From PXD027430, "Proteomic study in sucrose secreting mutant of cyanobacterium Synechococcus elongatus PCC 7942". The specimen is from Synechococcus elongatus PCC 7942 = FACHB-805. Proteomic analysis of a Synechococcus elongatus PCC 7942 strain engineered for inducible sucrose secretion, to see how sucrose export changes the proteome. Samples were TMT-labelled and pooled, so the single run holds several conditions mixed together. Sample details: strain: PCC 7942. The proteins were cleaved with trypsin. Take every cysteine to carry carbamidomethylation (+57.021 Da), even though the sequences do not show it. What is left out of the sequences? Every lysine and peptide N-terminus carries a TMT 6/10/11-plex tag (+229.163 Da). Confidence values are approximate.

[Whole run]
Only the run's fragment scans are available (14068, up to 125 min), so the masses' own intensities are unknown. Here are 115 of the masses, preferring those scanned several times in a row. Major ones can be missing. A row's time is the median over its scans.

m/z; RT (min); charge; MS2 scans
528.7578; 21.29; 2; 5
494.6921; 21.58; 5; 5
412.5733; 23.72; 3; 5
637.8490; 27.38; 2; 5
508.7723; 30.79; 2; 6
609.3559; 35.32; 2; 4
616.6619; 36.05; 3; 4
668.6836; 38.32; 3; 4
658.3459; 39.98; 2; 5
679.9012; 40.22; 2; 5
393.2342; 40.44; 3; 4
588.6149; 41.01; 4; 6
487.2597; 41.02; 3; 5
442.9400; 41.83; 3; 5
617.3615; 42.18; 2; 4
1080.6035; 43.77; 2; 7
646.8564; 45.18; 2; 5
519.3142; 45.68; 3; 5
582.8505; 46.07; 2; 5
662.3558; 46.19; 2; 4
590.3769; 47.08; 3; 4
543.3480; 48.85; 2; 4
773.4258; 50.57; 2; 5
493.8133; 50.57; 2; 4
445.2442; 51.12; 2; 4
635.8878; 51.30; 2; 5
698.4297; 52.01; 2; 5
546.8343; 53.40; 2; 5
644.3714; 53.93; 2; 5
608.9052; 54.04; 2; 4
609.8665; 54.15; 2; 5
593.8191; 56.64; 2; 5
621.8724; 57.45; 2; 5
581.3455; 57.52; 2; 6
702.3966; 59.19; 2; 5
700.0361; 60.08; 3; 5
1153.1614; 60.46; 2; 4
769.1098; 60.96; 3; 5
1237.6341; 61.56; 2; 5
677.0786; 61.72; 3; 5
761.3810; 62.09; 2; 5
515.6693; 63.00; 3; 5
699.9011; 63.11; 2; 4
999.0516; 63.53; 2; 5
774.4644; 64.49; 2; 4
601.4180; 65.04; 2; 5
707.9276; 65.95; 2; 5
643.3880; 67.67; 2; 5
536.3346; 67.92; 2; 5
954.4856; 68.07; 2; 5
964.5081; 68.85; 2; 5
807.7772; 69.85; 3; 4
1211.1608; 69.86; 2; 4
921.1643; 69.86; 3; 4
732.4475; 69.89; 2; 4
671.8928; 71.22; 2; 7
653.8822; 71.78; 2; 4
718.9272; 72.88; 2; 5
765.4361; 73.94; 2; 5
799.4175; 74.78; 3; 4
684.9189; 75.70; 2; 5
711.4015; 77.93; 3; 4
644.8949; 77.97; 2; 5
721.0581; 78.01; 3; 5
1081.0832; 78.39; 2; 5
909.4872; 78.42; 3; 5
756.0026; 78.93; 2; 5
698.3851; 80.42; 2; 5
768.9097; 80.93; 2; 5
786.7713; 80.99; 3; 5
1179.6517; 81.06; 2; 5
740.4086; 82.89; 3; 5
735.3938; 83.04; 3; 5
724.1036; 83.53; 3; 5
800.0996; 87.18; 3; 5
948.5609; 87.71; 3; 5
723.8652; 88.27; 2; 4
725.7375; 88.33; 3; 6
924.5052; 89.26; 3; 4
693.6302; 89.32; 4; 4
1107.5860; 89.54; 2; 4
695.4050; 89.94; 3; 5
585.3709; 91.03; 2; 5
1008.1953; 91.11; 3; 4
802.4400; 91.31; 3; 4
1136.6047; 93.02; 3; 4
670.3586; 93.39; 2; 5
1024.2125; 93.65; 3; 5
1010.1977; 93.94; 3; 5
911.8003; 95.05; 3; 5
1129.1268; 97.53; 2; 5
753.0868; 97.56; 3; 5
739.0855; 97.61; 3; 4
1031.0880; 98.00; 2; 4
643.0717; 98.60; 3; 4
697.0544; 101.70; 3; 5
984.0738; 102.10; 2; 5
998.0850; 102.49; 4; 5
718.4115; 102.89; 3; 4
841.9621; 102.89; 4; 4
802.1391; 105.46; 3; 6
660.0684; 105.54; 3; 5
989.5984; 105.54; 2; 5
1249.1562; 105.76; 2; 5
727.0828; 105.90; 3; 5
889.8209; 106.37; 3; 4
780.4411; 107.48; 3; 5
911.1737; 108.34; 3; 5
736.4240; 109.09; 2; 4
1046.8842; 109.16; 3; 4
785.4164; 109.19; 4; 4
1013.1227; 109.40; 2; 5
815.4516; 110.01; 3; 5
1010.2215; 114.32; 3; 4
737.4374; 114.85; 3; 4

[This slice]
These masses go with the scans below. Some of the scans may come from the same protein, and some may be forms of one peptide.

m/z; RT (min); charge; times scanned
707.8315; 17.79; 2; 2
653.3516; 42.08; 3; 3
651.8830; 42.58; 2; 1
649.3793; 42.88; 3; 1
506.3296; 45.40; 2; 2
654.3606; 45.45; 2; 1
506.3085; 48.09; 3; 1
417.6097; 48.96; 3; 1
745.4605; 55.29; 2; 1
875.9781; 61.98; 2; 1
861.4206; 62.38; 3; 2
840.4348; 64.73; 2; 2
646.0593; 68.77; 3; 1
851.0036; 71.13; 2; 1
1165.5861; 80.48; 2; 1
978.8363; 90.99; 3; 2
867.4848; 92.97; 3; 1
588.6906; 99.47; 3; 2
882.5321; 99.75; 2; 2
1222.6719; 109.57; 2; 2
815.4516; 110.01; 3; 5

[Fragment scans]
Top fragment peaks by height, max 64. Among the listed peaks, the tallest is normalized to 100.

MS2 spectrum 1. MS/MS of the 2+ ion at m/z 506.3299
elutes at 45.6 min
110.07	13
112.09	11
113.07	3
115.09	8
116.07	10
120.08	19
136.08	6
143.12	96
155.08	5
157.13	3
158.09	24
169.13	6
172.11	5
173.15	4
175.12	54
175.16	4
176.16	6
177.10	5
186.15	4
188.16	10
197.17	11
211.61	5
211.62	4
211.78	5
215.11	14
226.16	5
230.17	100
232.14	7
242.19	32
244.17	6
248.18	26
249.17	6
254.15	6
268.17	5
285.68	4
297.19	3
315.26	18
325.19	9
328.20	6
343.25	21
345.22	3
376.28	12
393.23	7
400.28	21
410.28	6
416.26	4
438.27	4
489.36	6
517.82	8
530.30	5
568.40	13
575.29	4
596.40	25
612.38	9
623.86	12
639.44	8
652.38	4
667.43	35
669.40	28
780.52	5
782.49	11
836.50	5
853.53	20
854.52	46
Call: LGPVALGR, probability 99%
Protein: ATP-dependent zinc metalloprotease FtsH (ftsH, Q31RJ0)
Identified fragments: 230.17 = tag ion; 175.12 = y1+; 667.43 = b5+; 669.40 = y7+; 596.40 = b4+; 158.09 = y1-NH3+; 343.25 = b1+; 400.28 = b2+; 315.26 = a1+; 215.11 = y2-NH3+; 568.40 = a4+; 112.09 = Imm-R-NH3; 612.38 = y6+; 325.19 = internal GPVA; 639.44 = a5+; 232.14 = y2+; 328.20 = y3-NH3+; 254.15 = internal GPV; 780.52 = b6+; 268.17 = internal PVA; 416.26 = y4+; 438.27 = internal PVALG; 652.38 = y7-NH3+; 345.22 = y3+

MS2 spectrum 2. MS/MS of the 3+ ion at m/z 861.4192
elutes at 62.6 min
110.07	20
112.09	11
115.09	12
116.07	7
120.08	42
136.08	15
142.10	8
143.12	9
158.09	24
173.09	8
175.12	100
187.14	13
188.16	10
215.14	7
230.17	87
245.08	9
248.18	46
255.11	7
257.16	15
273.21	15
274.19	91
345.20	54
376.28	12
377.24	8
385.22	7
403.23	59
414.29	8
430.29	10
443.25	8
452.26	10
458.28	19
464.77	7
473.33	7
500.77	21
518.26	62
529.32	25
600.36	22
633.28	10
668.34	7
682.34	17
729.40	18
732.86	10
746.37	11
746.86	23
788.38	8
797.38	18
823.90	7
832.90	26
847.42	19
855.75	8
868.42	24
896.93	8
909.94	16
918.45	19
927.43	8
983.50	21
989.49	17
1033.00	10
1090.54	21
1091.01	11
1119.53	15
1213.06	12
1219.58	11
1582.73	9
Call: DIAAERDFSEETAATIDDEVR, probability 99%
Protein: ATP-dependent zinc metalloprotease FtsH (ftsH, Q31RJ0)
Identified fragments: 175.12 = y1+; 274.19 = y2+; 230.17 = tag ion; 518.26 = y4+; 403.23 = y3+; 345.20 = b1+; 120.08 = Imm-F; 832.90 = b13++; 529.32 = b3+; 158.09 = y1-NH3+; 868.42 = b14++; 746.86 = b11++; 600.36 = b4+; 983.50 = b7-NH3+; 500.77 = b7++; 1090.54 = y10+; 918.45 = y8+; 847.42 = y7+; 458.28 = b2+; 797.38 = b12++; 729.40 = b5+; 989.49 = y9+; 682.34 = b10++; 909.94 = b15-H2O++; 257.16 = y2-NH3+; 1119.53 = y20++; 187.14 = internal TI-CO; 746.37 = y6+; 112.09 = Imm-R-NH3; 1219.58 = y11+; 1033.00 = b17++; 633.28 = y5+; 430.29 = a2+; 245.08 = internal DE; 1582.73 = y14+; 788.38 = b12-H2O++; 855.75 = prec-NH3+++; 173.09 = internal TA; 443.25 = b6++; 927.43 = y16++; 385.22 = y3-H2O+; 823.90 = b13-H2O++; 215.14 = internal TI

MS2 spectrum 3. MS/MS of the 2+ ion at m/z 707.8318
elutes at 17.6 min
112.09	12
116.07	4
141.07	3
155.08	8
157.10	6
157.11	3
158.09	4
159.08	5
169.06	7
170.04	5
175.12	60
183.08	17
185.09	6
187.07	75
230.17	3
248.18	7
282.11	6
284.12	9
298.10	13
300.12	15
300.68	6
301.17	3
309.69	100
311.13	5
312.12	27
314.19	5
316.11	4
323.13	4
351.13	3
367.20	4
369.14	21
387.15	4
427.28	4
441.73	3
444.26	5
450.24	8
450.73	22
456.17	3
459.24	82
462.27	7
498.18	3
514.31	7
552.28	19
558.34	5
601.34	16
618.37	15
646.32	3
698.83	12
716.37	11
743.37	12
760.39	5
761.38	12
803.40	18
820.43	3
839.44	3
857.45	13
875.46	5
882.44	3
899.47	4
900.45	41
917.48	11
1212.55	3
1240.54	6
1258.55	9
Call: unassigned

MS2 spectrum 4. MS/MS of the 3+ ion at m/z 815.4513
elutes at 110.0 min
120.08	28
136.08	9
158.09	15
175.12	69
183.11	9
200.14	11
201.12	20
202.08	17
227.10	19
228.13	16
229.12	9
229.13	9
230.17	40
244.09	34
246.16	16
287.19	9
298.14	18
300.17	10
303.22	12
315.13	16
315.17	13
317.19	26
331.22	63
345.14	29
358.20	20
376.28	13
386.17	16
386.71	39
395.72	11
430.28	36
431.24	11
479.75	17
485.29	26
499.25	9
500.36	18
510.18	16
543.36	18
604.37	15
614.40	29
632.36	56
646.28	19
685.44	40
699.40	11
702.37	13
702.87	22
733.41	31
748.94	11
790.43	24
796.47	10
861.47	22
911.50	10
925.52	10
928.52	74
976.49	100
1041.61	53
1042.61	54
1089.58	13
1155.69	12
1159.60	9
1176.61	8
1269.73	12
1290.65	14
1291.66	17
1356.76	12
Call: TPGFTGADLSNLLNEAAILAAR, probability 99%
Protein: ATP-dependent zinc metalloprotease FtsH (ftsH, Q31RJ0)
Identified fragments: 976.49 = b8+; 928.52 = y9+; 175.12 = y1+; 331.22 = b1+; 632.36 = b4+; 1042.61 = y10+ M+1; 1041.61 = y10+; 230.17 = tag ion; 685.44 = y7+; 430.28 = y4+; 244.09 = internal NE; 733.41 = b5+; 614.40 = y6+; 345.14 = internal TGAD; 120.08 = Imm-F; 485.29 = b3+; 317.19 = y3+; 790.43 = b6+; 861.47 = b7+; 201.12 = internal LS; 543.36 = y5+; 1291.66 = b11+ M+1; 202.08 = internal SN; 315.13 = internal NEA; 246.16 = y2+; 228.13 = internal NL; 386.17 = internal NEAA; 604.37 = a4+; 158.09 = y1-NH3+; 1290.65 = b11+; 315.17 = internal LSN; 1089.58 = b9+; 303.22 = a1+; 200.14 = internal NL-CO; 911.50 = y9-NH3+; 796.47 = y8-H2O+; 300.17 = y3-NH3+; 183.11 = internal LS-H2O; 229.13 = y2-NH3+; 229.12 = internal DL; 1176.61 = b10+

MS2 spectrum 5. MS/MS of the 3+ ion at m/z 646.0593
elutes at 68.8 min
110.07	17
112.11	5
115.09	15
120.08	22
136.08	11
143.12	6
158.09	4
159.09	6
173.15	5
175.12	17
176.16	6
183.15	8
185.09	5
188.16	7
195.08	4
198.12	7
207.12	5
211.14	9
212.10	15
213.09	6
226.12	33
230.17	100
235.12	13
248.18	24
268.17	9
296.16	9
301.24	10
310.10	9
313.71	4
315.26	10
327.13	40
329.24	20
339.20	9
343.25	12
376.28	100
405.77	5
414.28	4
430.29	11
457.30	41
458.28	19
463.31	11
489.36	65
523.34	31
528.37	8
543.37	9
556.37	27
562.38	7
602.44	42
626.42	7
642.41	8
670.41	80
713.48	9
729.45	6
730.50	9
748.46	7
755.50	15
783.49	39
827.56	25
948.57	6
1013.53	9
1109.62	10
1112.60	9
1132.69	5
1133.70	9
Call: VQVNLPNDPQLLK, probability 99%
Protein: ATP-dependent zinc metalloprotease FtsH (ftsH, Q31RJ0)
Identified fragments: 376.28 = y1+; 230.17 = tag ion; 670.41 = b4+; 489.36 = y2+; 602.44 = y3+; 457.30 = b2+; 327.13 = internal PND; 783.49 = b5+; 226.12 = internal PQ; 556.37 = b3+; 827.56 = y5+; 329.24 = b1+; 212.10 = internal PN; 755.50 = a5+; 1109.62 = b8+; 301.24 = a1+; 339.20 = internal PQL; 713.48 = y4-NH3+; 211.14 = internal LP; 730.50 = y4+; 642.41 = a4+; 528.37 = a3+; 183.15 = internal LP-CO; 198.12 = internal PQ-CO; 213.09 = internal DP; 185.09 = internal DP-CO; 405.77 = y5-NH3++; 414.28 = y5++

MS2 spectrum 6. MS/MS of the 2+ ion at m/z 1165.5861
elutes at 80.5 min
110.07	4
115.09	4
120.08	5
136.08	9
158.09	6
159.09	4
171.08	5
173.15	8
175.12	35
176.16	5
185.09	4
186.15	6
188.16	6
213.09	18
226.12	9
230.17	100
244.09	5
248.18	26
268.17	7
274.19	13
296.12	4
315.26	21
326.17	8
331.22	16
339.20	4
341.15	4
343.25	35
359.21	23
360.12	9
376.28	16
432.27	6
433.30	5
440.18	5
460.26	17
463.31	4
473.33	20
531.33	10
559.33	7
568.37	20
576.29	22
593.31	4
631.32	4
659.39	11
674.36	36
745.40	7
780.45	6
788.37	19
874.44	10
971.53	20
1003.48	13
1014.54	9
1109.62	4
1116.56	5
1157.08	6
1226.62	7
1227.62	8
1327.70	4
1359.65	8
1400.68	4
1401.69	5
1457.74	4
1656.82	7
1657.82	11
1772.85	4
Call: ETVDAEELQDLLNNNEVR, probability 99%
Protein: ATP-dependent zinc metalloprotease FtsH (ftsH, Q31RJ0)
Identified fragments: 230.17 = tag ion; 674.36 = b4+; 175.12 = y1+; 359.21 = b1+; 971.53 = y8+; 460.26 = b2+; 331.22 = a1+; 1003.48 = b7+; 274.19 = y2+; 1657.82 = y14+ M+1; 531.33 = a3+; 874.44 = b6+; 1227.62 = b9-H2O+ M+1; 1359.65 = b10+; 559.33 = b3+; 745.40 = b5+; 1656.82 = y14+; 1226.62 = b9-H2O+; 158.09 = y1-NH3+; 1157.08 = prec-NH3++; 432.27 = a2+; 1116.56 = b8+; 631.32 = y5+; 1327.70 = y11+

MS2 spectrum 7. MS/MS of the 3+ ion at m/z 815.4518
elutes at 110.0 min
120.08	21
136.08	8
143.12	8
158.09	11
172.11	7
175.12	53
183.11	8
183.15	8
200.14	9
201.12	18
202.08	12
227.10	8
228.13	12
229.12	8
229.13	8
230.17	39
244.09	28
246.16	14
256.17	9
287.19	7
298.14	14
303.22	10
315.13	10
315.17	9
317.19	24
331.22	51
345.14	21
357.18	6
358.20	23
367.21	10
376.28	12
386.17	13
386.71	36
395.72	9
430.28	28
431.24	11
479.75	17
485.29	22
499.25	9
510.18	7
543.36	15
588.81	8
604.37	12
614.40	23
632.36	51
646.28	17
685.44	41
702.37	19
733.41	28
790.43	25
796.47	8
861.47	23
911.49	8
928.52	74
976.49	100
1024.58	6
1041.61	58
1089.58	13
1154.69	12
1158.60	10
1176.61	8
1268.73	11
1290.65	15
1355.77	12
The same precursor as scan 4 and at about the same time. Recurring here: scan 4's y2+, y3+, y4+, y5+, y6+, y7+, y9+ and y10+.
Call: TPGFTGADLSNLLNEAAILAAR, probability 99%
Protein: ATP-dependent zinc metalloprotease FtsH (ftsH, Q31RJ0)
Identified fragments: 976.49 = b8+; 928.52 = y9+; 1041.61 = y10+; 175.12 = y1+; 331.22 = b1+; 632.36 = b4+; 685.44 = y7+; 230.17 = tag ion; 244.09 = internal NE; 733.41 = b5+; 430.28 = y4+; 790.43 = b6+; 317.19 = y3+; 614.40 = y6+; 861.47 = b7+; 485.29 = b3+; 345.14 = internal TGAD; 120.08 = Imm-F; 201.12 = internal LS; 543.36 = y5+; 1290.65 = b11+; 246.16 = y2+; 1089.58 = b9+; 386.17 = internal NEAA; 1154.69 = y11+; 604.37 = a4+; 202.08 = internal SN; 1355.77 = y13+; 228.13 = internal NL; 158.09 = y1-NH3+; 1268.73 = y12+; 303.22 = a1+; 1158.60 = b10-H2O+; 315.13 = internal NEA; 256.17 = internal AAI; 315.17 = internal LSN; 200.14 = internal NL-CO; 183.11 = internal LS-H2O; 911.49 = y9-NH3+; 1176.61 = b10+; 229.13 = y2-NH3+; 229.12 = internal DL; 796.47 = y8-H2O+; 357.18 = internal LNE; 1024.58 = y10-NH3+

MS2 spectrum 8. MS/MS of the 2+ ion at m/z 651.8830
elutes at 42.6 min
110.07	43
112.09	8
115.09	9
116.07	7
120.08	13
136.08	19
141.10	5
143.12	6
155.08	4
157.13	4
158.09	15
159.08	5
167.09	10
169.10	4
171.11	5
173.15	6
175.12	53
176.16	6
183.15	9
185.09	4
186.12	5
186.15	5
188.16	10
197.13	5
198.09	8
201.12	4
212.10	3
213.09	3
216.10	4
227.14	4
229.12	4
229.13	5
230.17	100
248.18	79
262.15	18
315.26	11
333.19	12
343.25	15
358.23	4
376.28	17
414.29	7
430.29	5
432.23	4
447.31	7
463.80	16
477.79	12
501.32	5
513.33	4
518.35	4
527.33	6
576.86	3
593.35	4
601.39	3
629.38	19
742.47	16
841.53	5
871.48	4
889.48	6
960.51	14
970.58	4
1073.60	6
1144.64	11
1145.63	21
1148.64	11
Call: LASQIVESAR, probability 99%
Protein: Bifunctional protein PyrR (pyrR, Q31NM0)
Identified fragments: 230.17 = tag ion; 175.12 = y1+; 629.38 = b4+; 742.47 = b5+; 158.09 = y1-NH3+; 343.25 = b1+; 960.51 = y9+; 333.19 = y3+; 315.26 = a1+; 112.09 = Imm-R-NH3; 414.29 = b2+; 889.48 = y8+; 501.32 = b3+; 841.53 = b6+; 229.13 = y2-NH3+; 970.58 = b7+; 601.39 = a4+

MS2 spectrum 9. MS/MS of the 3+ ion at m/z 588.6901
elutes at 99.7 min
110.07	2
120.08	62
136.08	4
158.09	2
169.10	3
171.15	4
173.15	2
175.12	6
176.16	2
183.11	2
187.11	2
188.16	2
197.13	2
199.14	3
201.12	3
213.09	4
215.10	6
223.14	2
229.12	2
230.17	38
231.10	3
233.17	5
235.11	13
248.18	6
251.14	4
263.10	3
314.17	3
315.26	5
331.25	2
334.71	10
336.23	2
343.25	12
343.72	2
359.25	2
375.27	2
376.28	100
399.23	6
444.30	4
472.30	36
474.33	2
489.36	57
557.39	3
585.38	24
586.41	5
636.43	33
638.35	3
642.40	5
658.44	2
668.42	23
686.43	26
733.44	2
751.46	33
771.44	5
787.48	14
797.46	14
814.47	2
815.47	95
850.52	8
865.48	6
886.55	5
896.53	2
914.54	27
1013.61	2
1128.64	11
Call: LELTEVVDFLK, probability 99%
Protein: ATP-dependent zinc metalloprotease FtsH (ftsH, Q31RJ0)
Identified fragments: 376.28 = y1+; 815.47 = b5+; 120.08 = Imm-F; 489.36 = y2+; 230.17 = tag ion; 472.30 = b2+; 751.46 = y4+; 636.43 = y3+; 914.54 = b6+; 686.43 = b4+; 585.38 = b3+; 668.42 = b4-H2O+; 787.48 = a5+; 797.46 = b5-H2O+; 235.11 = internal DF-CO; 343.25 = b1+; 1128.64 = b8+; 850.52 = y5+; 215.10 = internal VD; 315.26 = a1+; 886.55 = a6+; 213.09 = internal TE-H2O; 171.15 = internal VV-CO; 444.30 = a2+; 199.14 = internal VV; 557.39 = a3+; 263.10 = internal DF; 314.17 = internal VVD; 231.10 = internal TE; 201.12 = internal EV-CO; 187.11 = internal VD-CO; 733.44 = y4-H2O+; 1013.61 = b7+; 658.44 = a4+; 359.25 = y1-NH3+; 896.53 = b6-H2O+; 229.12 = internal EV

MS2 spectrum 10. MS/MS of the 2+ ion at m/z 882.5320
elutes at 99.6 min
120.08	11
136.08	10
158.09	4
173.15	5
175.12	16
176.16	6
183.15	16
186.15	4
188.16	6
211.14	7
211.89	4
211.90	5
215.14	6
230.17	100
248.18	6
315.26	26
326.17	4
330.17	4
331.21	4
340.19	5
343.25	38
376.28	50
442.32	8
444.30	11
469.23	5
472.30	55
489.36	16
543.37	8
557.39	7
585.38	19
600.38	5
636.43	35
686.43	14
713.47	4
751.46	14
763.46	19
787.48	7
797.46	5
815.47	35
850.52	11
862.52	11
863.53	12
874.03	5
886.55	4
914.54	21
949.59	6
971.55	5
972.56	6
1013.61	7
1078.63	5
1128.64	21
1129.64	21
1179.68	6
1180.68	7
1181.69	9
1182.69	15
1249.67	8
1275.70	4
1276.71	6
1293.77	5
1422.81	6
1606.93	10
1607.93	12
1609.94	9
The same neutral mass as scan 9, at another charge and at about the same time. Recurring here: that scan's b6+, b7+, b8+, y1+, y2+, y3+, y4+ and y5+.
Call: LELTEVVDFLK, probability 99%
Protein: ATP-dependent zinc metalloprotease FtsH (ftsH, Q31RJ0)
Identified fragments: 230.17 = tag ion; 472.30 = b2+; 376.28 = y1+; 343.25 = b1+; 636.43 = y3+; 815.47 = b5+; 315.26 = a1+; 1128.64 = b8+; 1129.64 = b8+ M+1; 914.54 = b6+; 585.38 = b3+; 489.36 = y2+; 686.43 = b4+; 751.46 = y4+; 444.30 = a2+; 850.52 = y5+; 120.08 = Imm-F; 1181.69 = y8+ M+2; 557.39 = a3+; 1013.61 = b7+; 787.48 = a5+; 1180.68 = y8+ M+1; 215.14 = internal LT; 949.59 = y6+; 1276.71 = b9+ M+1; 1179.68 = y8+; 797.46 = b5-H2O+; 1078.63 = y7+; 330.17 = internal TEV; 886.55 = a6+; 1275.70 = b9+

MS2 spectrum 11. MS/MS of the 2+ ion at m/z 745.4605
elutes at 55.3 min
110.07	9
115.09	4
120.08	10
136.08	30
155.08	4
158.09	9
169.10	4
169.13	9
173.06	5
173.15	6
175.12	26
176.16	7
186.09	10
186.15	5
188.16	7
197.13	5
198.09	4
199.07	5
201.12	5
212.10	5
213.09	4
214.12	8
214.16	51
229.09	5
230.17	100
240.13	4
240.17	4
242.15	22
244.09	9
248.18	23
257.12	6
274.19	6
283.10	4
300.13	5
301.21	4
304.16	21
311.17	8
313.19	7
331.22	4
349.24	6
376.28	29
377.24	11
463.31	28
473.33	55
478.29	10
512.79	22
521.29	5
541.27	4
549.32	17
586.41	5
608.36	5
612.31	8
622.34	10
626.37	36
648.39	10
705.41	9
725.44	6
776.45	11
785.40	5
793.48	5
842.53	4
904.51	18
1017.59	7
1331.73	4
Call: FTAVGAQIPK, probability 99%
Protein: ATP-dependent zinc metalloprotease FtsH (ftsH, Q31RJ0)
Identified fragments: 230.17 = tag ion; 473.33 = y2+; 376.28 = y1+; 904.51 = b7+; 549.32 = b3+; 377.24 = b1+; 776.45 = b6+; 120.08 = Imm-F; 478.29 = b2+; 648.39 = b4+; 705.41 = b5+; 313.19 = internal AQI; 1017.59 = b8+; 257.12 = internal GAQ; 349.24 = a1+; 586.41 = y3+; 842.53 = y6+

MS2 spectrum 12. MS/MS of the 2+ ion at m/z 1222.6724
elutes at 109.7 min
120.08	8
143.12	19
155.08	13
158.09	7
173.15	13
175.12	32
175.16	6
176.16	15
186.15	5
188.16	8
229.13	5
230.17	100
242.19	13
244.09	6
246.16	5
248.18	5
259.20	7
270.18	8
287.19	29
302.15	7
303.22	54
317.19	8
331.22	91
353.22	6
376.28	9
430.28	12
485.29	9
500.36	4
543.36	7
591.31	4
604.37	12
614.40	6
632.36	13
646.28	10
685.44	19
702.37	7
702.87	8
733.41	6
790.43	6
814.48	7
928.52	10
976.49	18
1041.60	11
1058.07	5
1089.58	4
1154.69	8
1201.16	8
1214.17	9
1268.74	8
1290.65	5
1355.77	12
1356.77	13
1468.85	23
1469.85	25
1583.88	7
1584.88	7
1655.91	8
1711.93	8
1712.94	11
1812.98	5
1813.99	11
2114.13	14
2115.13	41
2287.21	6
Same neutral mass as scan 4, in a different charge state and at about the same time. Recurring here: that scan's y2+, y3+, y4+, y5+, y6+, y7+, y9+ and y10+.
Call: TPGFTGADLSNLLNEAAILAAR, probability 99%
Protein: ATP-dependent zinc metalloprotease FtsH (ftsH, Q31RJ0)
Identified fragments: 230.17 = tag ion; 331.22 = b1+; 303.22 = a1+; 175.12 = y1+; 1469.85 = y14+ M+1; 1468.85 = y14+; 685.44 = y7+; 976.49 = b8+; 2114.13 = y21+; 155.08 = internal PG; 632.36 = b4+; 1356.77 = y13+ M+1; 430.28 = y4+; 1355.77 = y13+; 604.37 = a4+; 1041.60 = y10+; 1813.99 = y18+ M+1; 1712.94 = y17+ M+1; 928.52 = y9+; 485.29 = b3+; 1214.17 = prec-NH3++; 1711.93 = y17+; 1268.74 = y12+; 1154.69 = y11+; 120.08 = Imm-F; 317.19 = y3+; 1584.88 = y15+ M+1; 543.36 = y5+; 814.48 = y8+; 1583.88 = y15+; 302.15 = internal PGF; 158.09 = y1-NH3+; 733.41 = b5+; 790.43 = b6+; 614.40 = y6+; 244.09 = internal NE; 1812.98 = y18+; 246.16 = y2+; 1290.65 = b11+; 229.13 = y2-NH3+; 1089.58 = b9+

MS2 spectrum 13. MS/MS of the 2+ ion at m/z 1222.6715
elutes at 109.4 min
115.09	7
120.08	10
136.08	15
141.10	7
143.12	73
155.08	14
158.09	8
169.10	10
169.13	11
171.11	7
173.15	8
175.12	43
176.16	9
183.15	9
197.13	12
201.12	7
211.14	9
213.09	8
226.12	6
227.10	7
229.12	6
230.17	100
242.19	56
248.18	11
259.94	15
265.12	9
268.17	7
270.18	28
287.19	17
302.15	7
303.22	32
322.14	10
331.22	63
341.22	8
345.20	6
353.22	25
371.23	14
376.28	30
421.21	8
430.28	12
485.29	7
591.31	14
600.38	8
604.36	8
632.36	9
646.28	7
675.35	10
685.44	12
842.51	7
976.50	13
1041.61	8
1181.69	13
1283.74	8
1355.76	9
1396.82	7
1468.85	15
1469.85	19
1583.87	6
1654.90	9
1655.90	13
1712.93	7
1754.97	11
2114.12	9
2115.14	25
The same precursor as scan 12 and at about the same time. Recurring here: scan 12's y1+, y4+, y7+, y10+, y13+, y14+, y15+ and y21+.
Call: TPGFTGADLSNLLNEAAILAAR, probability 99%
Protein: ATP-dependent zinc metalloprotease FtsH (ftsH, Q31RJ0)
Identified fragments: 230.17 = tag ion; 331.22 = b1+; 175.12 = y1+; 303.22 = a1+; 1469.85 = y14+ M+1; 1468.85 = y14+; 976.50 = b8+; 1655.90 = y16+ M+1; 430.28 = y4+; 685.44 = y7+; 120.08 = Imm-F; 2114.12 = y21+; 1355.76 = y13+; 632.36 = b4+; 1654.90 = y16+; 1041.61 = y10+; 604.36 = a4+; 341.22 = internal NLL; 158.09 = y1-NH3+; 485.29 = b3+; 302.15 = internal PGF; 1583.87 = y15+

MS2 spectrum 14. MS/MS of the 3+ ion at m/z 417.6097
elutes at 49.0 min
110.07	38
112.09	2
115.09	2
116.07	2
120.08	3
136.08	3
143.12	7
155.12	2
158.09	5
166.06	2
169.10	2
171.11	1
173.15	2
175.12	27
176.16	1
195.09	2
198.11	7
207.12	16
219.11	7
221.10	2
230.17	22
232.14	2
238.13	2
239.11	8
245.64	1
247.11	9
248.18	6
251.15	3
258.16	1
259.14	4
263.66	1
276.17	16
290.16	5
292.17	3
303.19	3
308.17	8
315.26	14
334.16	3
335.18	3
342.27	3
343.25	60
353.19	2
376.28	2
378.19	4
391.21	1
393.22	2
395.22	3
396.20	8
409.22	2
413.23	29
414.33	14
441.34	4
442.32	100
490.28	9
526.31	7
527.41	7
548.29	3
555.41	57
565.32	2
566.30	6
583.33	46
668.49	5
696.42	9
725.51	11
Call: LVLIGIHTR, probability 99%
Protein: Bifunctional protein PyrR (pyrR, Q31NM0)
Identified fragments: 442.32 = b2+; 343.25 = b1+; 555.41 = b3+; 583.33 = y5+; 110.07 = Imm-H; 413.23 = y3+; 175.12 = y1+; 230.17 = tag ion; 276.17 = y2+; 207.12 = y3++; 315.26 = a1+; 414.33 = a2+; 725.51 = b5+; 696.42 = y6+; 396.20 = y3-NH3+; 308.17 = internal GIH; 239.11 = internal HT; 527.41 = a3+; 198.11 = y3-H2O++; 526.31 = y4+; 143.12 = internal IG-CO; 566.30 = y5-NH3+; 668.49 = b4+; 158.09 = y1-NH3+; 259.14 = y2-NH3+; 251.15 = internal IH; 395.22 = y3-H2O+; 292.17 = y5++; 409.22 = internal GIHT; 112.09 = Imm-R-NH3; 565.32 = y5-H2O+; 221.10 = internal HT-H2O; 171.11 = internal IG; 263.66 = y4++; 258.16 = y2-H2O+

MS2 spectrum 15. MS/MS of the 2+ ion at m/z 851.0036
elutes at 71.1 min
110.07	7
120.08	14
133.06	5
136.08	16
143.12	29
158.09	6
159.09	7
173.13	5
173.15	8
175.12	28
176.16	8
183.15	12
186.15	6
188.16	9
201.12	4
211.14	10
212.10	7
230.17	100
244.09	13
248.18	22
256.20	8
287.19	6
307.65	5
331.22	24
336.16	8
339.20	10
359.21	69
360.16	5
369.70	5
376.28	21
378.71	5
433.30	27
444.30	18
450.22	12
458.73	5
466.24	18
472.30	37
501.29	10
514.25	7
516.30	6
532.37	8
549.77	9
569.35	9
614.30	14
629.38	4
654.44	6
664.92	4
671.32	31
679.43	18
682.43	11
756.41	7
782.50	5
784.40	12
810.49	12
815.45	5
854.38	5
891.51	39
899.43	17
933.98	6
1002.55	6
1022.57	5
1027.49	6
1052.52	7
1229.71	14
Call: ELPIQPDFVGK, probability 99%
Protein: Bifunctional protein PyrR (pyrR, Q31NM0)
Identified fragments: 230.17 = tag ion; 359.21 = b1+; 891.51 = y6+; 472.30 = b2+; 433.30 = y2+; 331.22 = a1+; 376.28 = y1+; 679.43 = y4+; 444.30 = a2+; 120.08 = Imm-F; 1229.71 = y9+; 810.49 = b5+; 682.43 = b4+; 339.20 = internal PIQ; 501.29 = y7-H2O++; 569.35 = b3+; 532.37 = y3+; 1002.55 = y7-NH3+; 654.44 = a4+; 1022.57 = b7+; 360.16 = internal PDF; 782.50 = a5+

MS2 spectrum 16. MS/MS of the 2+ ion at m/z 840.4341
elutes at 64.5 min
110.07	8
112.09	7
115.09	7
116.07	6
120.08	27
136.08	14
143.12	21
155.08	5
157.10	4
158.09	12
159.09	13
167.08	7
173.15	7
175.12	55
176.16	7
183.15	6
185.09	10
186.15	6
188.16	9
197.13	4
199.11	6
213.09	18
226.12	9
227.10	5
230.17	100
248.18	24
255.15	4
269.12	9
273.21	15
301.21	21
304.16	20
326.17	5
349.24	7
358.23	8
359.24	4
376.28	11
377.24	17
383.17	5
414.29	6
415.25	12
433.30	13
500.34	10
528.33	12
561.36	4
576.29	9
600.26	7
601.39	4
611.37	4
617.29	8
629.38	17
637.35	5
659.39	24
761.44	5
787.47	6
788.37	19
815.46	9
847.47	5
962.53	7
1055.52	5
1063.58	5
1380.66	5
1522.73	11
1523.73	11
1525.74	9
Call: AGGLTWFTPSEER, probability 99%
Protein: ATP-dependent zinc metalloprotease FtsH (ftsH, Q31RJ0)
Identified fragments: 230.17 = tag ion; 175.12 = y1+; 120.08 = Imm-F; 301.21 = b1+; 304.16 = y2+; 629.38 = b5+; 273.21 = a1+; 159.09 = Imm-W; 528.33 = b4+; 158.09 = y1-NH3+; 415.25 = b3+; 500.34 = a4+; 815.46 = b6+; 617.29 = y5+; 358.23 = b2+; 600.26 = y5-NH3+; 112.09 = Imm-R-NH3; 962.53 = b7+; 787.47 = a6+; 1063.58 = b8+; 611.37 = b5-H2O+; 601.39 = a5+

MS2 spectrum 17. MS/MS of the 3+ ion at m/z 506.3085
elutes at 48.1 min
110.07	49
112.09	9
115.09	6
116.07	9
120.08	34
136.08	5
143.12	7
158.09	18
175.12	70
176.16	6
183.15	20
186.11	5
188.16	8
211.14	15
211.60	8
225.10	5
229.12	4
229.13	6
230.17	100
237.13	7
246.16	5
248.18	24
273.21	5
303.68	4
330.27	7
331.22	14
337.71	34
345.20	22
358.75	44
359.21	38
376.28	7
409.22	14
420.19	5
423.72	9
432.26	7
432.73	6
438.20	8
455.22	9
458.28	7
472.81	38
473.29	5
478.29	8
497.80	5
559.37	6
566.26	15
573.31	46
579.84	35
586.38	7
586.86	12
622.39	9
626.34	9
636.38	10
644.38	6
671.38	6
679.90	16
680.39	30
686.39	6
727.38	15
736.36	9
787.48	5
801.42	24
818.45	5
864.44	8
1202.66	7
Call: DIDLDKIAR, probability 99%
Protein: ATP-dependent zinc metalloprotease FtsH (ftsH, Q31RJ0)
Identified fragments: 230.17 = tag ion; 175.12 = y1+; 573.31 = b3+; 358.75 = y4++; 472.81 = y6++; 579.84 = b6++; 801.42 = b5+; 345.20 = b1+; 158.09 = y1-NH3+; 586.86 = y8++; 636.38 = b7++; 112.09 = Imm-R-NH3; 458.28 = b2+; 586.38 = internal LDK; 229.13 = y2-NH3+; 686.39 = b4+; 246.16 = y2+

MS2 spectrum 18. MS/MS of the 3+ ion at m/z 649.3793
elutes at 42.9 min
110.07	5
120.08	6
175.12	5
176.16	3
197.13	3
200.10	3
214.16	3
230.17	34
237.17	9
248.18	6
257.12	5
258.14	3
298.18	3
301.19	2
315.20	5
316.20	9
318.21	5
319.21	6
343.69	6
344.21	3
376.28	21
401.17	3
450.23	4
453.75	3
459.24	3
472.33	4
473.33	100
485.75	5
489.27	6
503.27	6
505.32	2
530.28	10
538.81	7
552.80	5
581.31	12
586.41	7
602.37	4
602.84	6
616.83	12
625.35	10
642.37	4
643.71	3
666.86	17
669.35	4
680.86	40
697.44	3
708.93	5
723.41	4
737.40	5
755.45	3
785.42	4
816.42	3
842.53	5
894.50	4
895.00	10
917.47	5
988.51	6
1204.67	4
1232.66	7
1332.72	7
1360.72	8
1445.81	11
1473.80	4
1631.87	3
Against scan 11, this peptide measures about 456.21 Da heavier. Recurring here: scan 11's y1+, y2+, y3+ and y6+. Shifted by that mass: scan 11's b6+ to 1232.66 (b10+ here), b7+ to 1360.72 (b11+ here), b8+ to 1473.80 (b12+ here).
Call: NADRFTAVGAQIPK, probability 99%
Protein: ATP-dependent zinc metalloprotease FtsH (ftsH, Q31RJ0)
Identified fragments: 473.33 = y2+; 680.86 = b11++; 230.17 = tag ion; 376.28 = y1+; 581.31 = b9++; 616.83 = b10++; 1445.81 = a12+; 530.28 = b3+; 237.17 = y2++; 1360.72 = b11+; 1332.72 = a11+; 586.41 = y3+; 1232.66 = b10+; 120.08 = Imm-F; 988.51 = b7-NH3+; 343.69 = b4++; 503.27 = b7++; 552.80 = b8++; 708.93 = y11++; 842.53 = y6+; 257.12 = internal GAQ; 917.47 = b6-NH3+; 737.40 = b12++; 669.35 = b4-NH3+; 1204.67 = a10+; 1473.80 = b12+; 816.42 = b5-NH3+; 344.21 = b1+; 459.24 = b6-NH3++; 200.10 = internal AQ; 643.71 = prec-NH3+++; 697.44 = y4-NH3+

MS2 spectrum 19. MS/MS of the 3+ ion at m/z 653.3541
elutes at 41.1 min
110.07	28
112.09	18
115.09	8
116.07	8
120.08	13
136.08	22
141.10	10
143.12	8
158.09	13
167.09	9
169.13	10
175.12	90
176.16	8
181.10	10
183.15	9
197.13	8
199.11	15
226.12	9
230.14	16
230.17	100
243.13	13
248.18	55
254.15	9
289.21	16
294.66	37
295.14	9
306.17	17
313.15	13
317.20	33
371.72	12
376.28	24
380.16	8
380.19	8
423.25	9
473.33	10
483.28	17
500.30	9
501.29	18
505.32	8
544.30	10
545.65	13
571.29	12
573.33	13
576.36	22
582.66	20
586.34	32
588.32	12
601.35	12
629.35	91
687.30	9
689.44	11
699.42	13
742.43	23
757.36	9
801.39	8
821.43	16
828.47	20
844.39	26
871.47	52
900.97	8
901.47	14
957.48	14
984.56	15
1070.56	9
Call: SPSQIELLSADEQRR, probability 99%
Protein: Bifunctional protein PyrR (pyrR, Q31NM0)
Identified fragments: 230.17 = tag ion; 629.35 = b4+; 175.12 = y1+; 871.47 = b6+; 294.66 = y4++; 317.20 = b1+; 844.39 = y7-NH3+; 742.43 = b5+; 112.09 = Imm-R-NH3; 501.29 = b3+; 483.28 = b3-H2O+; 289.21 = a1+; 230.14 = y3++; 821.43 = y14++; 984.56 = b7+; 957.48 = y8-NH3+; 243.13 = internal IE; 313.15 = internal PSQ; 158.09 = y1-NH3+; 588.32 = y4+; 571.29 = y4-NH3+; 601.35 = a4+; 544.30 = y9++; 757.36 = y6-NH3+; 295.14 = internal PSQ-H2O; 1070.56 = y9-NH3+

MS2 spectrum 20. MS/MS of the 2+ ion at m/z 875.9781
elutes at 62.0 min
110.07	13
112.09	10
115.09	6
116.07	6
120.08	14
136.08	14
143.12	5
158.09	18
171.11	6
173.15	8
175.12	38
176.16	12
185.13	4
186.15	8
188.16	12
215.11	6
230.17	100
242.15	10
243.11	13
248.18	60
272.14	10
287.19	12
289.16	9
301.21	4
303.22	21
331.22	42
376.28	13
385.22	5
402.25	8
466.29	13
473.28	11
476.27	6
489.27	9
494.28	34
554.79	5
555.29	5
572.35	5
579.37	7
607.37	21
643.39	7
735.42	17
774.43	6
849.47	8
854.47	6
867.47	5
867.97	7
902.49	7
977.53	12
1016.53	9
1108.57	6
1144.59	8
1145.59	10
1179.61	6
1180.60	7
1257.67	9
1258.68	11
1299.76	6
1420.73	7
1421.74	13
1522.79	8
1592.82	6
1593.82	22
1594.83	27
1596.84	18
Call: TYLQNQMAVALGGR, probability 99%
Protein: ATP-dependent zinc metalloprotease FtsH (ftsH, Q31RJ0)
Identified fragments: 230.17 = tag ion; 331.22 = b1+; 175.12 = y1+; 494.28 = b2+; 607.37 = b3+; 303.22 = a1+; 158.09 = y1-NH3+; 735.42 = b4+; 136.08 = Imm-Y; 466.29 = a2+; 243.11 = internal QN; 977.53 = b6+; 1258.68 = y12+ M+1; 473.28 = y5+; 242.15 = internal LQ; 1145.59 = y11+ M+1; 272.14 = y3-NH3+; 112.09 = Imm-R-NH3; 1016.53 = y10+; 1257.67 = y12+; 289.16 = y3+; 1144.59 = y11+; 849.47 = b5+; 402.25 = y4+; 579.37 = a3+; 1180.60 = b8+ M+1; 867.97 = prec-NH3++ M+1; 1420.73 = y13+; 902.49 = y9+; 643.39 = y7+; 1179.61 = b8+; 1108.57 = b7+; 215.11 = y2-NH3+; 774.43 = y8+; 476.27 = b2-H2O+; 171.11 = internal AV; 385.22 = y4-NH3+; 143.12 = internal AV-CO; 572.35 = y6+; 867.47 = prec-NH3++; 185.13 = internal AL

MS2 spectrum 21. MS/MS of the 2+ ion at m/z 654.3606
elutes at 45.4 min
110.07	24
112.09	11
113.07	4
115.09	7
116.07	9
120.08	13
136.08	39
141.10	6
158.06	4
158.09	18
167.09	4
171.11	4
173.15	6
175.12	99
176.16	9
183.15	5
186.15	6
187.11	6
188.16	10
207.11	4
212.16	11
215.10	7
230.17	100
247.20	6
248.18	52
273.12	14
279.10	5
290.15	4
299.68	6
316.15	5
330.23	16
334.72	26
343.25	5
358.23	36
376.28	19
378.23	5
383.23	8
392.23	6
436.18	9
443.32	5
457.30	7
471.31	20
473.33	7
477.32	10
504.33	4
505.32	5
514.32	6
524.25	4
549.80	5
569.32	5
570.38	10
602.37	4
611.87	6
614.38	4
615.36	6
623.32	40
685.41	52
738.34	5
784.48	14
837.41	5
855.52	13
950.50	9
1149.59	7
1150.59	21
Call: QLVDVAYDR, probability 99%
Protein: ATP-dependent zinc metalloprotease FtsH (ftsH, Q31RJ0)
Identified fragments: 230.17 = tag ion; 175.12 = y1+; 685.41 = b4+; 623.32 = y5+; 136.08 = Imm-Y; 358.23 = b1+; 471.31 = b2+; 158.09 = y1-NH3+; 330.23 = a1+; 784.48 = b5+; 273.12 = y2-NH3+; 855.52 = b6+; 112.09 = Imm-R-NH3; 570.38 = b3+; 950.50 = y8+; 436.18 = y3-NH3+; 215.10 = internal VD; 187.11 = internal VD-CO; 738.34 = y6+; 443.32 = a2+; 837.41 = y7+; 279.10 = internal YD; 171.11 = internal VA; 524.25 = y4+; 290.15 = y2+

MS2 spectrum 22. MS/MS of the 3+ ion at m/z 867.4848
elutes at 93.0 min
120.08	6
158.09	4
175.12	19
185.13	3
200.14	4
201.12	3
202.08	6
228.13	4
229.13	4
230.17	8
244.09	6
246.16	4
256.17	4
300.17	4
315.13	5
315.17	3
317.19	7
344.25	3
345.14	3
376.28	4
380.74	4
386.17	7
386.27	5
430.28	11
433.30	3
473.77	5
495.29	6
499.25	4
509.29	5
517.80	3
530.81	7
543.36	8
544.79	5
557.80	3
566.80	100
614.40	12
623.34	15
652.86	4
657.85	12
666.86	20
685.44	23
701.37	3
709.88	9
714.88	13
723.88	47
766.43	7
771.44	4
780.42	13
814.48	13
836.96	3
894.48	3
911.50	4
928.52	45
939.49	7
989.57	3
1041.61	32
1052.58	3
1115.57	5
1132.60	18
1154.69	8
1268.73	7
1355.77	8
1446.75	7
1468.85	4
Against scan 7, the neutral mass is about 156.10 Da heavier. The peaks in common include scan 7's y5+, y6+, y7+, y9+, y10+, y11+, y12+ and y13+. Shifted by that mass: that scan's b8+ to 1132.60 (b9+ here), b11+ to 1446.75 (b12+ here).
Call: RTPGFTGADLSNLLNEAAILAAR, probability 99%
Protein: ATP-dependent zinc metalloprotease FtsH (ftsH, Q31RJ0)
Identified fragments: 566.80 = b9++; 723.88 = b12++; 928.52 = y9+; 1041.61 = y10+; 685.44 = y7+; 666.86 = b11++; 175.12 = y1+; 1132.60 = b9+; 623.34 = b10++; 814.48 = y8+; 714.88 = b12-H2O++; 780.42 = b13++; 614.40 = y6+; 657.85 = b11-H2O++; 430.28 = y4+; 1355.77 = y13+; 543.36 = y5+; 1154.69 = y11+; 230.17 = tag ion; 1268.73 = y12+; 1446.75 = b12+; 317.19 = y3+; 386.17 = internal NEAA; 244.09 = internal NE; 202.08 = internal SN; 120.08 = Imm-F; 315.13 = internal NEA; 473.77 = b7++; 509.29 = b8++; 386.27 = b1+; 1115.57 = b9-NH3+; 911.50 = y9-NH3+; 771.44 = b5-NH3+; 228.13 = internal NL; 1468.85 = y14+; 158.09 = y1-NH3+; 229.13 = y2-NH3+; 300.17 = y3-NH3+; 200.14 = internal NL-CO; 256.17 = internal AAI; 246.16 = y2+; 315.17 = internal LSN; 836.96 = b14++; 557.80 = b9-H2O++; 345.14 = internal TGAD; 185.13 = internal AI; 201.12 = internal LS

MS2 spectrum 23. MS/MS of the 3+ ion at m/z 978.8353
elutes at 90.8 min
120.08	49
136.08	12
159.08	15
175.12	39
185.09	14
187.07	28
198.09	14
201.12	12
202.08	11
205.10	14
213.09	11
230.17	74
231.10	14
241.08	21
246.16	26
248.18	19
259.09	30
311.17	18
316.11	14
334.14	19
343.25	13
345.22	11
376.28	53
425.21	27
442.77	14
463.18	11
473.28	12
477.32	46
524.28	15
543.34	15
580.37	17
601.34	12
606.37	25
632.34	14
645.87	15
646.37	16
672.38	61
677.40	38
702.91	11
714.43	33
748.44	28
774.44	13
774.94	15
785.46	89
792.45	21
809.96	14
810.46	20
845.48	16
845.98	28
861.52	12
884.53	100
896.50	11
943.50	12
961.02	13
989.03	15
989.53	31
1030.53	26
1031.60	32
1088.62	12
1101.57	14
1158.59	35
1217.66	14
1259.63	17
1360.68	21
Call: LAEEIVFGEEEVTTGASNDLQQVAR, probability 99%
Protein: ATP-dependent zinc metalloprotease FtsH (ftsH, Q31RJ0)
Identified fragments: 884.53 = b6+; 785.46 = b5+; 230.17 = tag ion; 672.38 = b4+; 120.08 = Imm-F; 175.12 = y1+; 1158.59 = y11+; 714.43 = y6+; 1031.60 = b7+; 259.09 = internal EE; 187.07 = internal GE; 246.16 = y2+; 1030.53 = y9+; 1360.68 = y13+; 241.08 = internal EE-H2O; 334.14 = internal FGE; 1259.63 = y12+; 543.34 = b3+; 159.08 = internal TG; 316.11 = internal GEE; 205.10 = internal FG; 231.10 = internal EE-CO; 1217.66 = b9+; 1101.57 = y10+; 343.25 = b1+; 201.12 = internal VT; 1088.62 = b8+; 473.28 = y4+; 943.50 = y8+; 601.34 = y5+; 463.18 = internal FGEE; 345.22 = y3+; 202.08 = internal SN
Probable co-eluting peptide: SVTDKATELGSAATEGLSNLQESATELAAETK, 4+, precursor 978.27. Ions: 376.28 = y1+; 477.32 = y2+; 606.37 = y3+; 632.34 = b4+; 677.40 = y4+; 748.44 = y5+; 861.52 = y6+

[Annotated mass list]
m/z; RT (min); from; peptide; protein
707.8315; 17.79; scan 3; no label; -
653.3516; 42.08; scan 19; SPSQIELLSADEQRR; pyrR
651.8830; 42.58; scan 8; LASQIVESAR; pyrR
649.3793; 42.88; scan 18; NADRFTAVGAQIPK; ftsH
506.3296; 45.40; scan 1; LGPVALGR; ftsH
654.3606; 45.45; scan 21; QLVDVAYDR; ftsH
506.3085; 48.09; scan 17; DIDLDKIAR; ftsH
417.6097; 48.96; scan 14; LVLIGIHTR; pyrR
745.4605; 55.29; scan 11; FTAVGAQIPK; ftsH
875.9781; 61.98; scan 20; TYLQNQMAVALGGR; ftsH
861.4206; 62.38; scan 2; DIAAERDFSEETAATIDDEVR; ftsH
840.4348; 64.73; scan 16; AGGLTWFTPSEER; ftsH
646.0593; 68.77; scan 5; VQVNLPNDPQLLK; ftsH
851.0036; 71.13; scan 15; ELPIQPDFVGK; pyrR
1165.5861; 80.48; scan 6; ETVDAEELQDLLNNNEVR; ftsH
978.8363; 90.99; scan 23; LAEEIVFGEEEVTTGASNDLQQVAR; ftsH
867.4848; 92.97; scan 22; RTPGFTGADLSNLLNEAAILAAR; ftsH
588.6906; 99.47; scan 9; LELTEVVDFLK; ftsH
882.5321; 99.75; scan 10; LELTEVVDFLK; ftsH
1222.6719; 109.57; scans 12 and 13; TPGFTGADLSNLLNEAAILAAR; ftsH
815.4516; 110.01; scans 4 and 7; TPGFTGADLSNLLNEAAILAAR; ftsH

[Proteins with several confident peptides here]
- Scans 1, 2, 4, 5, 6, 7, 9, 10, 11, 12, 13, 16, 17, 18, 20, 21, 22 and 23: 14 peptides of ATP-dependent zinc metalloprotease FtsH (ftsH, Q31RJ0). These scans cover residues 73-85, 168-192, 349-380, 448-460, 469-507, 522-529, 539-568 and 591-608 of its 613 residues.
- Scans 8, 14, 15 and 19: 4 peptides of Bifunctional protein PyrR (pyrR, Q31NM0). These scans cover residues 2-16, 21-30, 35-43 and 140-150 of its 179 residues.